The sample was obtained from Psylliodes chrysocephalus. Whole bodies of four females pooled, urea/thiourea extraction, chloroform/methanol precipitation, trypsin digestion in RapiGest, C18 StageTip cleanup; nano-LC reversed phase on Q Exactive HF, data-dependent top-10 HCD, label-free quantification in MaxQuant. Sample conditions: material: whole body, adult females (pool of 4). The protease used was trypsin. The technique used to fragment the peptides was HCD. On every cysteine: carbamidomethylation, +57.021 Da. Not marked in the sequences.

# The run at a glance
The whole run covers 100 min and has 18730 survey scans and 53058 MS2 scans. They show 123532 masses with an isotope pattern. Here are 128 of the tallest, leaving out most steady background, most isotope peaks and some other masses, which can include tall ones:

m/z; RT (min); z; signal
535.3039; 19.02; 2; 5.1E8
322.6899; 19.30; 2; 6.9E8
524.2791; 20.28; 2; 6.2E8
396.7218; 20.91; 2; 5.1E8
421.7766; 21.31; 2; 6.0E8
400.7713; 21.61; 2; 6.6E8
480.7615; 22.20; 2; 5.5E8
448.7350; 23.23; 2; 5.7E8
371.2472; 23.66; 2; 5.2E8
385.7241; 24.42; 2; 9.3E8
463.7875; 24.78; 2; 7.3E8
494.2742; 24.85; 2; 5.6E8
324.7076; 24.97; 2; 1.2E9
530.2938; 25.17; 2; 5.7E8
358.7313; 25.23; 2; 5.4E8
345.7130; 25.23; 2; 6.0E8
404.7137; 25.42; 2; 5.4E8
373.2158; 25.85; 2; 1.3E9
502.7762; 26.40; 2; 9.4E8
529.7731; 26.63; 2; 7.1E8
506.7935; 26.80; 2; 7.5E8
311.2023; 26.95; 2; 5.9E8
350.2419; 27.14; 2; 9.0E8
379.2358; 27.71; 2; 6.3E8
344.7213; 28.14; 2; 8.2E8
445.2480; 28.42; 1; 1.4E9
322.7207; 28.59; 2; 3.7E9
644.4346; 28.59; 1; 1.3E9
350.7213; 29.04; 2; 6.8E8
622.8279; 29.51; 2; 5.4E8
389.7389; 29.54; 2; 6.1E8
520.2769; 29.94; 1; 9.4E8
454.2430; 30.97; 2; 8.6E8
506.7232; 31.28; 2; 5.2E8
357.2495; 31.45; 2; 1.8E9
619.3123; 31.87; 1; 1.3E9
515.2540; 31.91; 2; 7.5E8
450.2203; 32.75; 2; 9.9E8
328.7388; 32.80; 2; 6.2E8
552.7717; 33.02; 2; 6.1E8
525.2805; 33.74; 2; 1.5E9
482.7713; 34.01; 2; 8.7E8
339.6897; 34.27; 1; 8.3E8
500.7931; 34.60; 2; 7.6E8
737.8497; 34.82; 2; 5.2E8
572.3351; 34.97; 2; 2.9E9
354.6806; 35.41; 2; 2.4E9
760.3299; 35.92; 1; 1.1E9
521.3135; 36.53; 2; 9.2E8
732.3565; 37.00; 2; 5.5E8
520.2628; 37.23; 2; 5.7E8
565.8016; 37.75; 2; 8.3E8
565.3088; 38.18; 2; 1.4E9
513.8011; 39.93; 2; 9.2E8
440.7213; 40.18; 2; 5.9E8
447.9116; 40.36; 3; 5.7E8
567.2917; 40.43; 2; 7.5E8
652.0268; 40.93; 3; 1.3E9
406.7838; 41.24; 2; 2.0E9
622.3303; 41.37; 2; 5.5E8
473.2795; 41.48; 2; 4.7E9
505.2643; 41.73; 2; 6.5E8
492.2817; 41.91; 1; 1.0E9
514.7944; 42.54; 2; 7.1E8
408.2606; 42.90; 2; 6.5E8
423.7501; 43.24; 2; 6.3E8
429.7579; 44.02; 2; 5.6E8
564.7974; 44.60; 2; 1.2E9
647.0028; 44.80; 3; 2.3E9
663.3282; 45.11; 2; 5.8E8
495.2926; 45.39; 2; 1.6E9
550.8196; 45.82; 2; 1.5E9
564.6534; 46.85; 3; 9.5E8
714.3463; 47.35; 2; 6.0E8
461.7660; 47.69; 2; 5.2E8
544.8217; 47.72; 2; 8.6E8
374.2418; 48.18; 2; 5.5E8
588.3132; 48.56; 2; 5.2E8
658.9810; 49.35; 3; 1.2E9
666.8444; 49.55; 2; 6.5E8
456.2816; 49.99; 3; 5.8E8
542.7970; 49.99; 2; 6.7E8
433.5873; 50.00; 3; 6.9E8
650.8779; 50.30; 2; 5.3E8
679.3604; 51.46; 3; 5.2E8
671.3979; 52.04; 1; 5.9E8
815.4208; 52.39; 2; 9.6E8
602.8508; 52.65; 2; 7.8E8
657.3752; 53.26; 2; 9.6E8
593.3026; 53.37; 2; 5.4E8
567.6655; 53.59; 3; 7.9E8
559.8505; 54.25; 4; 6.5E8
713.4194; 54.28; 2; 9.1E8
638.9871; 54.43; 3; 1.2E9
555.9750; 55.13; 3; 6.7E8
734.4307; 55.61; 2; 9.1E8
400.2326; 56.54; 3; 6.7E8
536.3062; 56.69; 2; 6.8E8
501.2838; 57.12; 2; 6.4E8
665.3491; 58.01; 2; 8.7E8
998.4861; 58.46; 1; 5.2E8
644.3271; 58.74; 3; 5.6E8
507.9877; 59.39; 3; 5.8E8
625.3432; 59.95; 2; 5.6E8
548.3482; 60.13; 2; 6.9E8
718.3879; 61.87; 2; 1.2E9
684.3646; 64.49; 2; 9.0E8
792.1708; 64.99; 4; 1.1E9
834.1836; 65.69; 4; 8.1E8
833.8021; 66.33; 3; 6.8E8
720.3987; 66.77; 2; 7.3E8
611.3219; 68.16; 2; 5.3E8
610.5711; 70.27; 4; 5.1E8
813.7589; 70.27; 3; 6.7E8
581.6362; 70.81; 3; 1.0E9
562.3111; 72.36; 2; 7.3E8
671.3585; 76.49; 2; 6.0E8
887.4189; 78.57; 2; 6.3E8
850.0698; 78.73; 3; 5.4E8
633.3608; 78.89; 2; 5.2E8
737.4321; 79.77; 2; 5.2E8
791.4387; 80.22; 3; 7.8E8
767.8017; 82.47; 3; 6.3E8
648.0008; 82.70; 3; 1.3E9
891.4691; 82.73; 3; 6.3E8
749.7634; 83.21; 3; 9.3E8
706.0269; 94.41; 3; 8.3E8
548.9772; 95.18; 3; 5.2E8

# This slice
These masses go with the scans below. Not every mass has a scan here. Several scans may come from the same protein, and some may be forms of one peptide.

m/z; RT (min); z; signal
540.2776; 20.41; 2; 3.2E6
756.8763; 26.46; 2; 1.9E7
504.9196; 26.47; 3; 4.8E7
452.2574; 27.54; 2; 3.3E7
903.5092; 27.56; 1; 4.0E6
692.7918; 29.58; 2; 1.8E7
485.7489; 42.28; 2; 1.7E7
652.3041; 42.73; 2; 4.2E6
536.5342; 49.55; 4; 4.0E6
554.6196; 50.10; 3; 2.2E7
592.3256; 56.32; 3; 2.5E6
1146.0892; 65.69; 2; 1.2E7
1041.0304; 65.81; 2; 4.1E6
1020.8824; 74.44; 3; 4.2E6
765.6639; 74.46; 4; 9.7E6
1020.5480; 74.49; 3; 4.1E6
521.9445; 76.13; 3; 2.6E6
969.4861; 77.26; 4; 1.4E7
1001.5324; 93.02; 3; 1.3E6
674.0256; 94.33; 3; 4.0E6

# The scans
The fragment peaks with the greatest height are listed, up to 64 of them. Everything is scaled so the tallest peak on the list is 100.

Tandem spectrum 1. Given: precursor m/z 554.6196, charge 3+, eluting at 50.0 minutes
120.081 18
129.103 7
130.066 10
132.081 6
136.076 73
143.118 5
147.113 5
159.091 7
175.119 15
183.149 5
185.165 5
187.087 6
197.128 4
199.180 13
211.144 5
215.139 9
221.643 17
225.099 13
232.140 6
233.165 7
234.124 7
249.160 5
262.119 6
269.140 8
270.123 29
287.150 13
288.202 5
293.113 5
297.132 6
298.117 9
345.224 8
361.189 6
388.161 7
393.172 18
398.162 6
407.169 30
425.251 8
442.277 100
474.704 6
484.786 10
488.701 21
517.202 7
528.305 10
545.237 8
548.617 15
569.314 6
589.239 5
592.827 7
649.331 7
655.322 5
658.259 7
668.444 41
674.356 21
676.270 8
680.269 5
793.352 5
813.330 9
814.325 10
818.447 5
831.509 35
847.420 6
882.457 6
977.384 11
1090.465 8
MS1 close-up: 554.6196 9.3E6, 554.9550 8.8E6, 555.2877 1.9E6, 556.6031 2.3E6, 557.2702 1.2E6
Fragment ions:
175.119	y1
232.140	y2
345.224	y3
442.277	y4
221.643	y4++
668.444	y6
831.509	y7
484.786	y8++
528.305	y9++
592.827	y10++
674.356	y11++
425.251	y4-NH3
297.132	b2-H2O
298.117	b2-NH3
589.239	b4-H2O
676.270	b5-H2O
813.330	b6-H2O
407.169	b6-H2O++
977.384	b7-NH3
488.701	b7-H2O++
1090.465	b8-NH3
545.237	b8-H2O++
287.150	a2
548.617	prec-H2O+++
183.149	LP-CO internal
211.144	LP internal
225.099	SH internal
293.113	YE internal
388.161	SHY internal
517.202	YESH internal
136.076	immonium Y
159.091	immonium W
Suggested sequence: QWYESHYILPLGR, confident, 99%
Source protein: 40S ribosomal protein S8 (PSYICH_LOCUS3576, A0A9P0GAX2)

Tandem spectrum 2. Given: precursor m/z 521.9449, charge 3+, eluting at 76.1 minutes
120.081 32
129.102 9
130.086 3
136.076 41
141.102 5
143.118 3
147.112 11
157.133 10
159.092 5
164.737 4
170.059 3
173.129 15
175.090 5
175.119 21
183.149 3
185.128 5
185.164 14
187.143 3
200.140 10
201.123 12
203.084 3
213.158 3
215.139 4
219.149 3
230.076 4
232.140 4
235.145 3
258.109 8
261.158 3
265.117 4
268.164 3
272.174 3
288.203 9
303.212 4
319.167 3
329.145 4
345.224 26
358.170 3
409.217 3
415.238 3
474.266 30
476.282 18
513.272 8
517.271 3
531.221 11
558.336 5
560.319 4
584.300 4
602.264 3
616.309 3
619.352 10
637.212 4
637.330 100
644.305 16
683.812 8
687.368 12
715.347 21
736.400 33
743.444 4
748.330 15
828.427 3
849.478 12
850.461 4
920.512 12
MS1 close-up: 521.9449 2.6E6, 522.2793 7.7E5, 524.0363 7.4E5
Fragment ions:
175.119	y1
232.140	y2
345.224	y3
474.266	y4
637.330	y5
319.167	y5++
736.400	y6
849.478	y7
920.512	y8
203.084	b2
531.221	b6
644.305	b7
715.347	b8
828.427	b9
175.090	a2
616.309	a7
157.133	AL-CO internal
185.128	AL internal
185.164	LV-CO internal
213.158	LV internal
258.109	AGE internal
329.145	AAGE internal
136.076	immonium Y
Suggested sequence: MAAGEALALVYELGR, confident, 99%
Source protein: Interferon-related developmental regulator 1 (PSYICH_LOCUS3794, A0A9P0G586)

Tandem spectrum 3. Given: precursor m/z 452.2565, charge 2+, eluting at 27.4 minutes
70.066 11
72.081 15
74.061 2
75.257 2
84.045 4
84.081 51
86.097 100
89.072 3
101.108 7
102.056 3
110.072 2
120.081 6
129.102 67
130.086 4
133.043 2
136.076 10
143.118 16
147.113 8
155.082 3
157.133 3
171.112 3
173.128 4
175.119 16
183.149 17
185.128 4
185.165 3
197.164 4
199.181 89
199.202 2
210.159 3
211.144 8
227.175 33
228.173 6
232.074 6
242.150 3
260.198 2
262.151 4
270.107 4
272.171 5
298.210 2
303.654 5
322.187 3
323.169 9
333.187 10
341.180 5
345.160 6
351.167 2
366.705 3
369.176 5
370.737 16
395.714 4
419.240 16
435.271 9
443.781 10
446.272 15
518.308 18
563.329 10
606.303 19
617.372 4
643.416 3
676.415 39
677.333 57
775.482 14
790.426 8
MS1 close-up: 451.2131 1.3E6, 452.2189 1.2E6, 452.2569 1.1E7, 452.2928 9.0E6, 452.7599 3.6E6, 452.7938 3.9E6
Fragment ions:
175.119	y1
262.151	y2
333.187	y3
446.272	y4
606.303	y5
303.654	y5++
677.333	y6
790.426	y7
395.714	y7++
227.175	b2
298.210	b3
199.181	a2
157.133	LA-CO internal
185.128	LA internal
232.074	AC internal
345.160	LAC internal
86.097	immonium L/I
133.043	immonium C(cam)
Suggested sequence: LLACLASR, confident, 99%
Source protein: 40S ribosomal protein S8 (PSYICH_LOCUS3576, A0A9P0GAX2)

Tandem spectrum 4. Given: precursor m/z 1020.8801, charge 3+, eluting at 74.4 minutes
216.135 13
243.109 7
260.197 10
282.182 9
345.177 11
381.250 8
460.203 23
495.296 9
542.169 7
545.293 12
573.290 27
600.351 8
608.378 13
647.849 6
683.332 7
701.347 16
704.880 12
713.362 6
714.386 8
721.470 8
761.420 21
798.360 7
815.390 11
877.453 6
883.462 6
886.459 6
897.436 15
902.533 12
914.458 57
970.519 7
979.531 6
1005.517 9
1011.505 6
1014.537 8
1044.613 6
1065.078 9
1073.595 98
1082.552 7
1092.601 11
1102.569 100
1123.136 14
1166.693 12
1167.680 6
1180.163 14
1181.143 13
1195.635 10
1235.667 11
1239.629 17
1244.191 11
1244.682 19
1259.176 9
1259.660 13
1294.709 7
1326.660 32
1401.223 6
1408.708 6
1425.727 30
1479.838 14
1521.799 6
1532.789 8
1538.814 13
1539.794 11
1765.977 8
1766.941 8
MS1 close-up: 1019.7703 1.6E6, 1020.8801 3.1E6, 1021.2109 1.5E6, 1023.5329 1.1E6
Fragment ions:
260.197	y2
600.351	y5
714.386	y6
877.453	y7
1005.517	y9
1102.569	y10
1239.629	y11
1326.660	y12
1425.727	y13
713.362	y13++
1538.814	y14
883.462	y16++
1073.595	y20++
1123.136	y21++
1180.163	y22++
1244.191	y23++
216.135	b2
345.177	b3
460.203	b4
573.290	b5
701.347	b6
815.390	b7
914.458	b8
1011.505	b9
1082.552	b10
1195.635	b11
1294.709	b12
647.849	b12++
704.880	b13++
761.420	b14++
979.531	b18++
1259.176	b24++
1408.708	y13-NH3
1065.078	y20-NH3++
1235.667	y23-NH3++
683.332	b6-H2O
798.360	b7-NH3
897.436	b8-NH3
545.293	a5
886.459	a8
1014.537	prec-H2O+++
243.109	QN internal
282.182	PAL internal
381.250	VPAL internal
495.296	PALVN internal
608.378	PALVNL internal
1244.682	y23++ M+1
Suggested sequence: SKEDIQNVPALVNLIVSHPGAYNGPWLK isolated at M+1, confident, 99%
Source protein: Translocon-associated protein subunit delta (PSYICH_LOCUS4434, A0A9P0CPS4)

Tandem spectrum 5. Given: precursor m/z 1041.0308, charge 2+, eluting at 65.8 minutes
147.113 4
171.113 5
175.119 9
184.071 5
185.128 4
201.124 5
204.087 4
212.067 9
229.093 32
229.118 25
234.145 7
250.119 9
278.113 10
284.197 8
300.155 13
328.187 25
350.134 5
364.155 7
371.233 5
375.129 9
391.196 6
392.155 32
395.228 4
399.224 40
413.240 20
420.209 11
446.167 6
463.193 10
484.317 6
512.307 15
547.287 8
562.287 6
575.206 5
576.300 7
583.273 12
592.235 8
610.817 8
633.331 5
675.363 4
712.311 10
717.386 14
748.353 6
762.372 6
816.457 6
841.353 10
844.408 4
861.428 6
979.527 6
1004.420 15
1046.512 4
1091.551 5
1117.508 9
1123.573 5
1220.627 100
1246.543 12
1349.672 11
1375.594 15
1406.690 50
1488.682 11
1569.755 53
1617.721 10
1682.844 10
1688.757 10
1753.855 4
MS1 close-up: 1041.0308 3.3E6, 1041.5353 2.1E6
Fragment ions:
175.119	y1
547.287	y5
717.386	y7
816.457	y8
979.527	y9
1123.573	y11
562.287	y11++
1220.627	y12
610.817	y12++
1349.672	y13
1406.690	y14
1569.755	y15
1682.844	y16
229.118	b2
328.187	b3
399.224	b4
512.307	b5
861.428	b8
201.124	a2
171.113	VA internal
185.128	AI internal
284.197	VAI internal
300.155	EVA internal
350.134	YGE internal
413.240	EVAI internal
Suggested sequence: VEVAIYGEPGSYVGLSGIDR, confident, 99%
Source protein: Uncharacterized protein (PSYICH_LOCUS6925, A0A9P0CTR1)
Likely also present: NNYAELEELYEEYGESK [z=2] - y1 147.113, b2 229.093, y2 234.145, b3 392.155, y4 420.209, b4 463.193, y5 583.273, b5 592.235, y6 712.311, y7 841.353, y8 1004.420, y9 1117.508, y10 1246.543, y11 1375.594, y12 1488.682, y13 1617.721, y14 1688.757

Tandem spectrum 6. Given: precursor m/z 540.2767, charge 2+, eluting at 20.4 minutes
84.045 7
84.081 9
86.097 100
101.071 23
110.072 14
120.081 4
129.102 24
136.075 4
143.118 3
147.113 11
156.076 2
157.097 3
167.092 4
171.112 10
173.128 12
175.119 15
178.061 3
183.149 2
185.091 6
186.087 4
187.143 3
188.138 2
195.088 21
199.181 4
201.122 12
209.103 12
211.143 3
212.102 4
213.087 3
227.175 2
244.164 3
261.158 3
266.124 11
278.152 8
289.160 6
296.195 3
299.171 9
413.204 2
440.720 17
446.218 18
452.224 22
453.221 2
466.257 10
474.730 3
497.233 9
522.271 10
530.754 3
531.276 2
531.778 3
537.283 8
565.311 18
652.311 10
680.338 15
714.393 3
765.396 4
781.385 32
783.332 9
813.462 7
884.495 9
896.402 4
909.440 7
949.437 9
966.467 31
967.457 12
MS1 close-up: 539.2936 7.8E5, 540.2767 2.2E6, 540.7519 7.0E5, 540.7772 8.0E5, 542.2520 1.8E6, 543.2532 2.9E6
Fragment ions:
175.119	y1
289.160	y2
452.224	y3
565.311	y4
680.338	y5
781.385	y6
909.440	y7
966.467	y8
171.112	b2
299.171	b3
446.218	y7-H2O++
949.437	y8-NH3
474.730	y8-H2O++
497.233	b5-H2O
143.118	a2
531.276	prec-H2O++
186.087	GQ internal
84.045	immonium Q-NH3
86.097	immonium L/I
101.071	immonium Q
136.075	immonium Y
531.778	prec-H2O++ M+1
Suggested sequence: IGQTDIYNR, confident, 99%
Source protein: Uncharacterized protein (PSYICH_LOCUS6925, A0A9P0CTR1)

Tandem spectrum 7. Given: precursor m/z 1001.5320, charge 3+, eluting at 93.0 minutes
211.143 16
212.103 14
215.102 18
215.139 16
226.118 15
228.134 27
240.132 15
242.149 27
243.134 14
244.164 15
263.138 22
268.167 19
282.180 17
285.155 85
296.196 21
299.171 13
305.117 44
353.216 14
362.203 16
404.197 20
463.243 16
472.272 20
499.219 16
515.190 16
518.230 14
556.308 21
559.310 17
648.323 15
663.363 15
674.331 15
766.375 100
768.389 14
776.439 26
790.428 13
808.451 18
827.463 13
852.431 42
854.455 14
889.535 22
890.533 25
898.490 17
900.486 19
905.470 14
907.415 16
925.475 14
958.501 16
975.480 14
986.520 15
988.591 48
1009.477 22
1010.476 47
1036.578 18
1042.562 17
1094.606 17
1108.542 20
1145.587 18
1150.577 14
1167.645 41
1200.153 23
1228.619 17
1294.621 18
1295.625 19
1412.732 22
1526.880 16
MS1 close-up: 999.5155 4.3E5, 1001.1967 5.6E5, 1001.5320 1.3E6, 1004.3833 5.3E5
Fragment ions: no ion series assigned
Suggested sequence: no reliable match

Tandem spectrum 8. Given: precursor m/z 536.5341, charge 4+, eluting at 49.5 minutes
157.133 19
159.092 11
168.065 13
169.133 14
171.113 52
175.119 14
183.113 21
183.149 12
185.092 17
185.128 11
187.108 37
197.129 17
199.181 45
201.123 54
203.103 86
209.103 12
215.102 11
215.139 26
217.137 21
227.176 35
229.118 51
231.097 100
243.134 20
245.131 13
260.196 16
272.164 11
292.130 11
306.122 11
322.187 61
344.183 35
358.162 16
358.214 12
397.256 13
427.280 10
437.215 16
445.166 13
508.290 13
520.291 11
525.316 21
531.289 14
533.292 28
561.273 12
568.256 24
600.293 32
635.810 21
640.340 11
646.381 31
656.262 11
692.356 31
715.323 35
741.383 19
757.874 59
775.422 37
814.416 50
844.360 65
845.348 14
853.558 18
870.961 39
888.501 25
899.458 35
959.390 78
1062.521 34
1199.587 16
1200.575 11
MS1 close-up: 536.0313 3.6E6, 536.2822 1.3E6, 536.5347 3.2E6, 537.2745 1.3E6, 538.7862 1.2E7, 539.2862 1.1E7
Fragment ions:
260.196	y2
397.256	y3
525.316	y4
640.340	y5
741.383	y6
899.458	y8
1062.521	y9
1199.587	y10
600.293	y10++
635.810	y11++
692.356	y12++
757.874	y13++
814.416	y14++
870.961	y15++
171.113	b2
272.164	b3
508.290	y4-NH3
531.289	b10-H2O++
322.187	LAH internal
344.183	TEL internal
358.214	LLM internal
Suggested sequence: AVTELLMLAHYSATDQHIK isolated at M+2, confident, 99%
Source protein: Uncharacterized protein (PSYICH_LOCUS6925, A0A9P0CTR1)

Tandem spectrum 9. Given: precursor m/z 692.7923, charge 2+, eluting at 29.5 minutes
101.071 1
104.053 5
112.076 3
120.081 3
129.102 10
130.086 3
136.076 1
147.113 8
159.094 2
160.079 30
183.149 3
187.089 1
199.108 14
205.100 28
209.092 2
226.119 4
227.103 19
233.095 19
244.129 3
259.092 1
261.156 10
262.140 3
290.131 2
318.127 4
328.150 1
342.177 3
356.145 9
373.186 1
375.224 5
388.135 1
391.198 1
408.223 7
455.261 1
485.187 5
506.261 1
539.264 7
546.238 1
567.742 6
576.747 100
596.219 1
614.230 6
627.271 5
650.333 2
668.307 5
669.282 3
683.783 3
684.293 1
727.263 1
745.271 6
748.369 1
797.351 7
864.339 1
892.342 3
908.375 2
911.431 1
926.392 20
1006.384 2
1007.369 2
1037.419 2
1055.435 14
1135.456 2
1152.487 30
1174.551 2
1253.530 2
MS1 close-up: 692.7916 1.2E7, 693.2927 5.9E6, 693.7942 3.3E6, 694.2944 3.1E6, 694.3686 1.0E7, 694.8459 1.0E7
Fragment ions:
147.113	y1
261.156	y2
408.223	y3
539.264	y4
668.307	y5
797.351	y6
926.392	y7
1055.435	y8
1152.487	y9
576.747	y9++
1253.530	y10
627.271	y10++
233.095	b2
129.102	y1-H2O
130.086	y1-NH3
244.129	y2-NH3
391.198	y3-NH3
908.375	y7-H2O
1037.419	y8-H2O
1135.456	y9-NH3
567.742	y9-H2O++
205.100	a2
683.783	prec-H2O++
199.108	TP internal
209.092	PE-H2O internal
227.103	PE internal
259.092	EE internal
328.150	TPE internal
356.145	PEE internal
388.135	EEE internal
485.187	PEEE internal
614.230	PEEEE internal
745.271	PEEEEM internal
104.053	immonium M
120.081	immonium F
Suggested sequence: MTPEEEEMFNK, confident, 99%
Source protein: 40S ribosomal protein S8 (PSYICH_LOCUS3576, A0A9P0GAX2)

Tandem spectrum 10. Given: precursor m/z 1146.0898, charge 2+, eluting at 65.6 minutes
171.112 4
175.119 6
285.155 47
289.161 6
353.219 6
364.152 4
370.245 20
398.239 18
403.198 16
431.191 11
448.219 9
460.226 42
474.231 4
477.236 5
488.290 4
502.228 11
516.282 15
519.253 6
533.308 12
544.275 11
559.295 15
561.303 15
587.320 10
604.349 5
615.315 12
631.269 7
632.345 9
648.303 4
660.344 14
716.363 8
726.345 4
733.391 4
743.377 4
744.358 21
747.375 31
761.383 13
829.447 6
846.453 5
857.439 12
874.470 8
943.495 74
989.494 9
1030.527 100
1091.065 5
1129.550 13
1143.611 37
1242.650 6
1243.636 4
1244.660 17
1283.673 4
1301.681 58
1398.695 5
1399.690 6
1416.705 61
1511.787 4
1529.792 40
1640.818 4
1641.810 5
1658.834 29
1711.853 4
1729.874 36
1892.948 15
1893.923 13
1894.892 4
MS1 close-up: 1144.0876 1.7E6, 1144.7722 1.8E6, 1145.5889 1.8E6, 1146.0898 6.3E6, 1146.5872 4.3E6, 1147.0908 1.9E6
Fragment ions:
175.119	y1
289.161	y2
460.226	y4
559.295	y5
660.344	y6
747.375	y7
943.495	y9
1030.527	y10
1143.611	y11
1244.660	y12
1301.681	y13
1416.705	y14
1529.792	y15
1658.834	y16
1729.874	y17
1892.948	y18
171.112	b2
285.155	b3
398.239	b4
561.303	b5
632.345	b6
761.383	b7
874.470	b8
989.494	b9
1283.673	y13-H2O
1398.695	y14-H2O
1399.690	y14-NH3
1511.787	y15-H2O
1640.818	y16-H2O
1641.810	y16-NH3
1711.853	y17-H2O
544.275	b5-NH3
615.315	b6-NH3
743.377	b7-H2O
744.358	b7-NH3
857.439	b8-NH3
1129.550	b11-H2O
370.245	a4
533.308	a5
604.349	a6
733.391	a7
364.152	YAE internal
448.219	GNLY internal
477.236	LYAE internal
Suggested sequence: LGNLYAELDGTISPVSTVGNNR isolated at M+1, confident, 99%
Source protein: Translocon-associated protein subunit delta (PSYICH_LOCUS4434, A0A9P0CPS4)

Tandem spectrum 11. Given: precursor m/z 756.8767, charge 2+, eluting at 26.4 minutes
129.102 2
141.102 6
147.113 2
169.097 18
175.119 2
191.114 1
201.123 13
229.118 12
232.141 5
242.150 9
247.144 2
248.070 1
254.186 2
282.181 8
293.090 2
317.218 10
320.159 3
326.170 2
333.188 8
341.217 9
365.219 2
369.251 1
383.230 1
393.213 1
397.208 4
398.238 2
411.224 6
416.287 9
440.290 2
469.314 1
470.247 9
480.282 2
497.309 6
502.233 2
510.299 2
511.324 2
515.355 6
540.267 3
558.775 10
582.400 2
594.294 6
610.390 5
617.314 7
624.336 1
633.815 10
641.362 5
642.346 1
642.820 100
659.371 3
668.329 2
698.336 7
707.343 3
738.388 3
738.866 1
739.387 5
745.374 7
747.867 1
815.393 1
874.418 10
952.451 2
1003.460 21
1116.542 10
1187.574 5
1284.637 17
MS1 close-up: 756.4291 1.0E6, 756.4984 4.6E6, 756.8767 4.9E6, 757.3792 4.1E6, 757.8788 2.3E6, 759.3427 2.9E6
Fragment ions:
175.119	y1
232.141	y2
333.188	y3
470.247	y4
617.314	y5
745.374	y6
874.418	y7
1003.460	y8
502.233	y8++
1116.542	y9
558.775	y9++
1187.574	y10
594.294	y10++
1284.637	y11
642.820	y11++
707.343	y12++
229.118	b2
326.170	b3
397.208	b4
633.815	y11-H2O++
698.336	y12-H2O++
201.123	a2
747.867	prec-H2O++
141.102	PA-CO internal
169.097	PA internal
282.181	PAI internal
411.224	EPAI internal
540.267	PAIEE internal
668.329	PAIEEQ internal
Suggested sequence: VEPAIEEQFHTGR, confident, 99%
Source protein: 40S ribosomal protein S8 (PSYICH_LOCUS3576, A0A9P0GAX2)

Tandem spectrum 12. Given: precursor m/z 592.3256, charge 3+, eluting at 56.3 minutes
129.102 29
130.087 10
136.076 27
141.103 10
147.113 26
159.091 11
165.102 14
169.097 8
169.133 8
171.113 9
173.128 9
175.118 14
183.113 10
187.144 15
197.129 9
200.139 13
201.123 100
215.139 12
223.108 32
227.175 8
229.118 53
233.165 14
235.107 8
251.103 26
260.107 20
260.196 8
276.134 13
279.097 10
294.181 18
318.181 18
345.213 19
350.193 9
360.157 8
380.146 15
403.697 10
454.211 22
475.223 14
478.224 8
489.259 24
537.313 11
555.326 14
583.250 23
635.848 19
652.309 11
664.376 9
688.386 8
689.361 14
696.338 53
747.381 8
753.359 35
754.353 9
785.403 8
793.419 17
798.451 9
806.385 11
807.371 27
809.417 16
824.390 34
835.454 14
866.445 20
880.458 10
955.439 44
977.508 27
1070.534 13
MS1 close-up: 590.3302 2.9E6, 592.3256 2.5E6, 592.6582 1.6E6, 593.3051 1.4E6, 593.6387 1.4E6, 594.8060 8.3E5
Fragment ions:
147.113	y1
809.417	y6
880.458	y7
977.508	y8
489.259	y8++
635.848	y11++
276.134	b2
350.193	b6++
798.451	b7
129.102	y1-H2O
130.087	y1-NH3
360.157	b3-NH3
159.091	immonium W
Suggested sequence: FQTKPPVPAFDLWTK, confident, 99%
Source protein: Uncharacterized protein (PSYICH_LOCUS6925, A0A9P0CTR1)
Likely also present: DLMQLECFK [z=2] - b2 229.118, y2 294.181, y3 454.211, y4 583.250, y5 696.338, y7 955.439

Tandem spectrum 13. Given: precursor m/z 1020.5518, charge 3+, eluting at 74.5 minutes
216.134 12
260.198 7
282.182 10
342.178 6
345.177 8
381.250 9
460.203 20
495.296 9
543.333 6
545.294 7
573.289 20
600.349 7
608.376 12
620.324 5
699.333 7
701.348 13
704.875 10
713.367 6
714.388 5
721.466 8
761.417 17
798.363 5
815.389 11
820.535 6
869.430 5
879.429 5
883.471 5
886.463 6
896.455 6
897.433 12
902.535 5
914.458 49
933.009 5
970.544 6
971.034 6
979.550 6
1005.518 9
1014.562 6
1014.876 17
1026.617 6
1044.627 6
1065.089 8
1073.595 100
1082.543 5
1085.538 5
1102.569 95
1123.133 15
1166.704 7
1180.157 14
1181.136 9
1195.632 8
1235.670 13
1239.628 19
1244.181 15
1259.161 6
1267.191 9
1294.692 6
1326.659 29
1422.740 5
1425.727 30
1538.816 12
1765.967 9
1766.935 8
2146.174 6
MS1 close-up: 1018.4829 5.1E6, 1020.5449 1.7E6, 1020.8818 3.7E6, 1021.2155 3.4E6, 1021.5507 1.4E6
Fragment ions:
260.198	y2
543.333	y4
600.349	y5
714.388	y6
1005.518	y9
1102.569	y10
1239.628	y11
620.324	y11++
1326.659	y12
1425.727	y13
713.367	y13++
1538.816	y14
883.471	y16++
933.009	y17++
2146.174	y20
1073.595	y20++
1123.133	y21++
1180.157	y22++
1244.181	y23++
216.134	b2
345.177	b3
460.203	b4
573.289	b5
701.348	b6
815.389	b7
914.458	b8
1082.543	b10
1195.632	b11
1294.692	b12
704.875	b13++
761.417	b14++
1259.161	b24++
1085.538	y10-NH3
1065.089	y20-NH3++
1235.670	y23-NH3++
798.363	b7-NH3
896.455	b8-H2O
897.433	b8-NH3
970.544	b18-H2O++
971.034	b18-NH3++
545.294	a5
886.463	a8
1014.876	prec-NH3+++
282.182	PAL internal
342.178	QNV internal
381.250	VPAL internal
495.296	PALVN internal
608.376	PALVNL internal
Suggested sequence: SKEDIQNVPALVNLIVSHPGAYNGPWLK, confident, 99%
Source protein: Translocon-associated protein subunit delta (PSYICH_LOCUS4434, A0A9P0CPS4)

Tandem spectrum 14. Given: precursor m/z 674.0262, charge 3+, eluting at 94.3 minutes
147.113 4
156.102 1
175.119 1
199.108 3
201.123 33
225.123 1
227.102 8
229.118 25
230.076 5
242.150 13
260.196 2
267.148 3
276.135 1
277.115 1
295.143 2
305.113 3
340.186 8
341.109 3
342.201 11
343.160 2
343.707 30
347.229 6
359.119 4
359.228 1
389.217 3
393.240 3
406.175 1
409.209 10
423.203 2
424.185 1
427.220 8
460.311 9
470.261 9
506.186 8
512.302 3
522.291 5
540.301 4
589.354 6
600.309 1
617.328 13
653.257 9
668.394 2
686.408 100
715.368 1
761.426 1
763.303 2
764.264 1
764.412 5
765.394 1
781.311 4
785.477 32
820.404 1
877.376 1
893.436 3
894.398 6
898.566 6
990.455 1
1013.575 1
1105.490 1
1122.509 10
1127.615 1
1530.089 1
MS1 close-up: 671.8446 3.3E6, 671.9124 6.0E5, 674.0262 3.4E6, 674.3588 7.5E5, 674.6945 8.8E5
Fragment ions:
147.113	y1
260.196	y2
347.229	y3
460.311	y4
589.354	y5
686.408	y6
343.707	y6++
785.477	y7
393.240	y7++
898.566	y8
1013.575	y9
229.118	b2
342.201	b3
470.261	b4
617.328	b5
893.436	b7
1122.509	b9
668.394	y6-H2O
600.309	b5-NH3
990.455	b8-NH3
1105.490	b9-NH3
201.123	a2
199.108	PE-CO internal
227.102	PE internal
230.076	ND internal
242.150	LQ internal
267.148	FF-CO internal
276.135	QF internal
295.143	FF internal
340.186	PEL internal
341.109	END-H2O internal
343.160	NDI internal
359.119	END internal
389.217	LQF internal
406.175	FFE-H2O internal
423.203	QFF internal
424.185	FFE internal
427.220	PELS internal
506.186	FEND internal
540.301	PELSI internal
Suggested sequence: DILQFFENDIVPELSIK, confident, 99%
Source protein: Interferon-related developmental regulator 1 (PSYICH_LOCUS3794, A0A9P0G586)

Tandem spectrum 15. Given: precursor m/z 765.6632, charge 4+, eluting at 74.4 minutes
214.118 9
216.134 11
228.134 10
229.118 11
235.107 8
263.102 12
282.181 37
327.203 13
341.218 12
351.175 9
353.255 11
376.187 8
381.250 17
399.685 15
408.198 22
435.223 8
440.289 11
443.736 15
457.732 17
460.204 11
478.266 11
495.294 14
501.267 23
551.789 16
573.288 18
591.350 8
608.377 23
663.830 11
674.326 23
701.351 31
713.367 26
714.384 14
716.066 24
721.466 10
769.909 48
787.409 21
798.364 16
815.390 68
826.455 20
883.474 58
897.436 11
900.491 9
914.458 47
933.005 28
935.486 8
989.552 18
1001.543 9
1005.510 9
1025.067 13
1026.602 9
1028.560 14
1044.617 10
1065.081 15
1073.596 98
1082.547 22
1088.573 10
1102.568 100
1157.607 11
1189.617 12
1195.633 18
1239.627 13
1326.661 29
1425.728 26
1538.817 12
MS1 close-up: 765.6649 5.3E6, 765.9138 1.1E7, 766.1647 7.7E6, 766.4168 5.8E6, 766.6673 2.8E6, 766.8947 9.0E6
Same neutral mass as scan 13, in a different charge state and at about the same time. Shared peaks include scan 13's y11, y12, y13, y13++, y14, y16++, y17++ and y20++.
Fragment ions:
1005.510	y9
1102.568	y10
551.789	y10++
1239.627	y11
1326.661	y12
663.830	y12++
1425.728	y13
713.367	y13++
1538.817	y14
769.909	y14++
826.455	y15++
883.474	y16++
933.005	y17++
989.552	y18++
1025.067	y19++
1073.596	y20++
716.066	y20+++
216.134	b2
460.204	b4
573.288	b5
701.351	b6
351.175	b6++
815.390	b7
408.198	b7++
914.458	b8
457.732	b8++
1082.547	b10
1195.633	b11
1065.081	y20-NH3++
798.364	b7-NH3
399.685	b7-NH3++
897.436	b8-NH3
214.118	NV internal
228.134	NL internal
229.118	DI internal
235.107	AY internal
282.181	PAL internal
327.203	LVN internal
341.218	NLI internal
381.250	VPAL internal
440.289	LVNL internal
495.294	PALVN internal
608.377	PALVNL internal
Suggested sequence: SKEDIQNVPALVNLIVSHPGAYNGPWLK, confident, 99%
Source protein: Translocon-associated protein subunit delta (PSYICH_LOCUS4434, A0A9P0CPS4)

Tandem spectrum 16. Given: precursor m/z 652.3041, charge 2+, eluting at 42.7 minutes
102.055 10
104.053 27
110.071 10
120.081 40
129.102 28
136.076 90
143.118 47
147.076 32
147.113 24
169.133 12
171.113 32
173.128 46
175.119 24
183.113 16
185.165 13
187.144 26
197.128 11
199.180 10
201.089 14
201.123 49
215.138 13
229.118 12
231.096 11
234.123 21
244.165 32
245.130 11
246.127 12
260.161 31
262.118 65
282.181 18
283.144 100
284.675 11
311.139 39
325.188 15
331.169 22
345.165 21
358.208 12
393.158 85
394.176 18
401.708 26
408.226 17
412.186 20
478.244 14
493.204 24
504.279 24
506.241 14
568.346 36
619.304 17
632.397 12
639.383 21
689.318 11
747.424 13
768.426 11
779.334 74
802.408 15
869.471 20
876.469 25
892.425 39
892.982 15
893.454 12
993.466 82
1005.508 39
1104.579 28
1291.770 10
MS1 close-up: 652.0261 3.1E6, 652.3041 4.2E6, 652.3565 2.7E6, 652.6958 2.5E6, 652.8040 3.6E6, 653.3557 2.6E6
Fragment ions:
175.119	y1
504.279	y4
619.304	y5
779.334	y6
892.425	y7
993.466	y8
311.139	b2
412.186	b3
394.176	b3-H2O
283.144	a2
102.055	immonium E
120.081	immonium F
136.076	immonium Y
Suggested sequence: YFTICDSIER, confident, 99%
Source protein: Interferon-related developmental regulator 1 (PSYICH_LOCUS3794, A0A9P0G586)
Likely also present: VAPEEHPVLLTEAPLNPK [z=3] - y1 147.113, b2 171.113, y2 244.165, y3 358.208, y5 568.346, y6 639.383, y7 768.426, y8 869.471

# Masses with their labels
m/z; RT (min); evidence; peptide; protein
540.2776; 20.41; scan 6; IGQTDIYNR; Uncharacterized protein (A0A9P0CTR1)
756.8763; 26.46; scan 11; VEPAIEEQFHTGR; 40S ribosomal protein S8 (A0A9P0GAX2)
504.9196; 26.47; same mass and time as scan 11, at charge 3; VEPAIEEQFHTGR; 40S ribosomal protein S8 (A0A9P0GAX2)
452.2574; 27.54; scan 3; LLACLASR; 40S ribosomal protein S8 (A0A9P0GAX2)
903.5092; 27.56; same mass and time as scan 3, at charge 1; LLACLASR; 40S ribosomal protein S8 (A0A9P0GAX2)
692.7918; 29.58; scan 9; MTPEEEEMFNK; 40S ribosomal protein S8 (A0A9P0GAX2)
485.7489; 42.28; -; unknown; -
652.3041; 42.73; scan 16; YFTICDSIER; Interferon-related developmental regulator 1 (A0A9P0G586)
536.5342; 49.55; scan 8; AVTELLMLAHYSATDQHIK isolated at M+2; Uncharacterized protein (A0A9P0CTR1)
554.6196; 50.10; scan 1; QWYESHYILPLGR; 40S ribosomal protein S8 (A0A9P0GAX2)
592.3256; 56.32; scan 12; FQTKPPVPAFDLWTK; Uncharacterized protein (A0A9P0CTR1)
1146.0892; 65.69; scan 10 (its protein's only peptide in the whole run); LGNLYAELDGTISPVSTVGNNR isolated at M+1; Translocon-associated protein subunit delta (A0A9P0CPS4) (rests on one peptide)
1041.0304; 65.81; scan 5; VEVAIYGEPGSYVGLSGIDR; Uncharacterized protein (A0A9P0CTR1)
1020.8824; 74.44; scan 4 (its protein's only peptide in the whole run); SKEDIQNVPALVNLIVSHPGAYNGPWLK isolated at M+1; Translocon-associated protein subunit delta (A0A9P0CPS4) (rests on one peptide)
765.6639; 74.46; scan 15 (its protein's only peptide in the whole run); SKEDIQNVPALVNLIVSHPGAYNGPWLK; Translocon-associated protein subunit delta (A0A9P0CPS4) (rests on one peptide)
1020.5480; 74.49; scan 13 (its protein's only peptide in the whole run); SKEDIQNVPALVNLIVSHPGAYNGPWLK; Translocon-associated protein subunit delta (A0A9P0CPS4) (rests on one peptide)
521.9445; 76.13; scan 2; MAAGEALALVYELGR; Interferon-related developmental regulator 1 (A0A9P0G586)
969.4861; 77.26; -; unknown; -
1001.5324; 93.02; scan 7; unknown; -
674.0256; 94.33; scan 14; DILQFFENDIVPELSIK; Interferon-related developmental regulator 1 (A0A9P0G586)

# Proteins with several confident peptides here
- Scans 1, 3, 9 and 11: 4 peptides of 40S ribosomal protein S8 (PSYICH_LOCUS3576, A0A9P0GAX2). These scans cover residues 111-123, 129-139 and 158-178 of its 208 residues.
- Scans 2, 14 and 16: 3 peptides of Interferon-related developmental regulator 1 (PSYICH_LOCUS3794, A0A9P0G586). These scans cover residues 99-108, 265-279 and 322-338 of its 429 residues.
- Scans 4, 10, 13 and 15: 2 peptides of Translocon-associated protein subunit delta (PSYICH_LOCUS4434, A0A9P0CPS4). These scans cover residues 57-78 and 114-141 of its 166 residues.
- Scans 5, 6, 8 and 12: 4 peptides of Uncharacterized protein (PSYICH_LOCUS6925, A0A9P0CTR1). These scans cover residues 83-91, 644-662, 771-790 and 1566-1580 of its 1751 residues.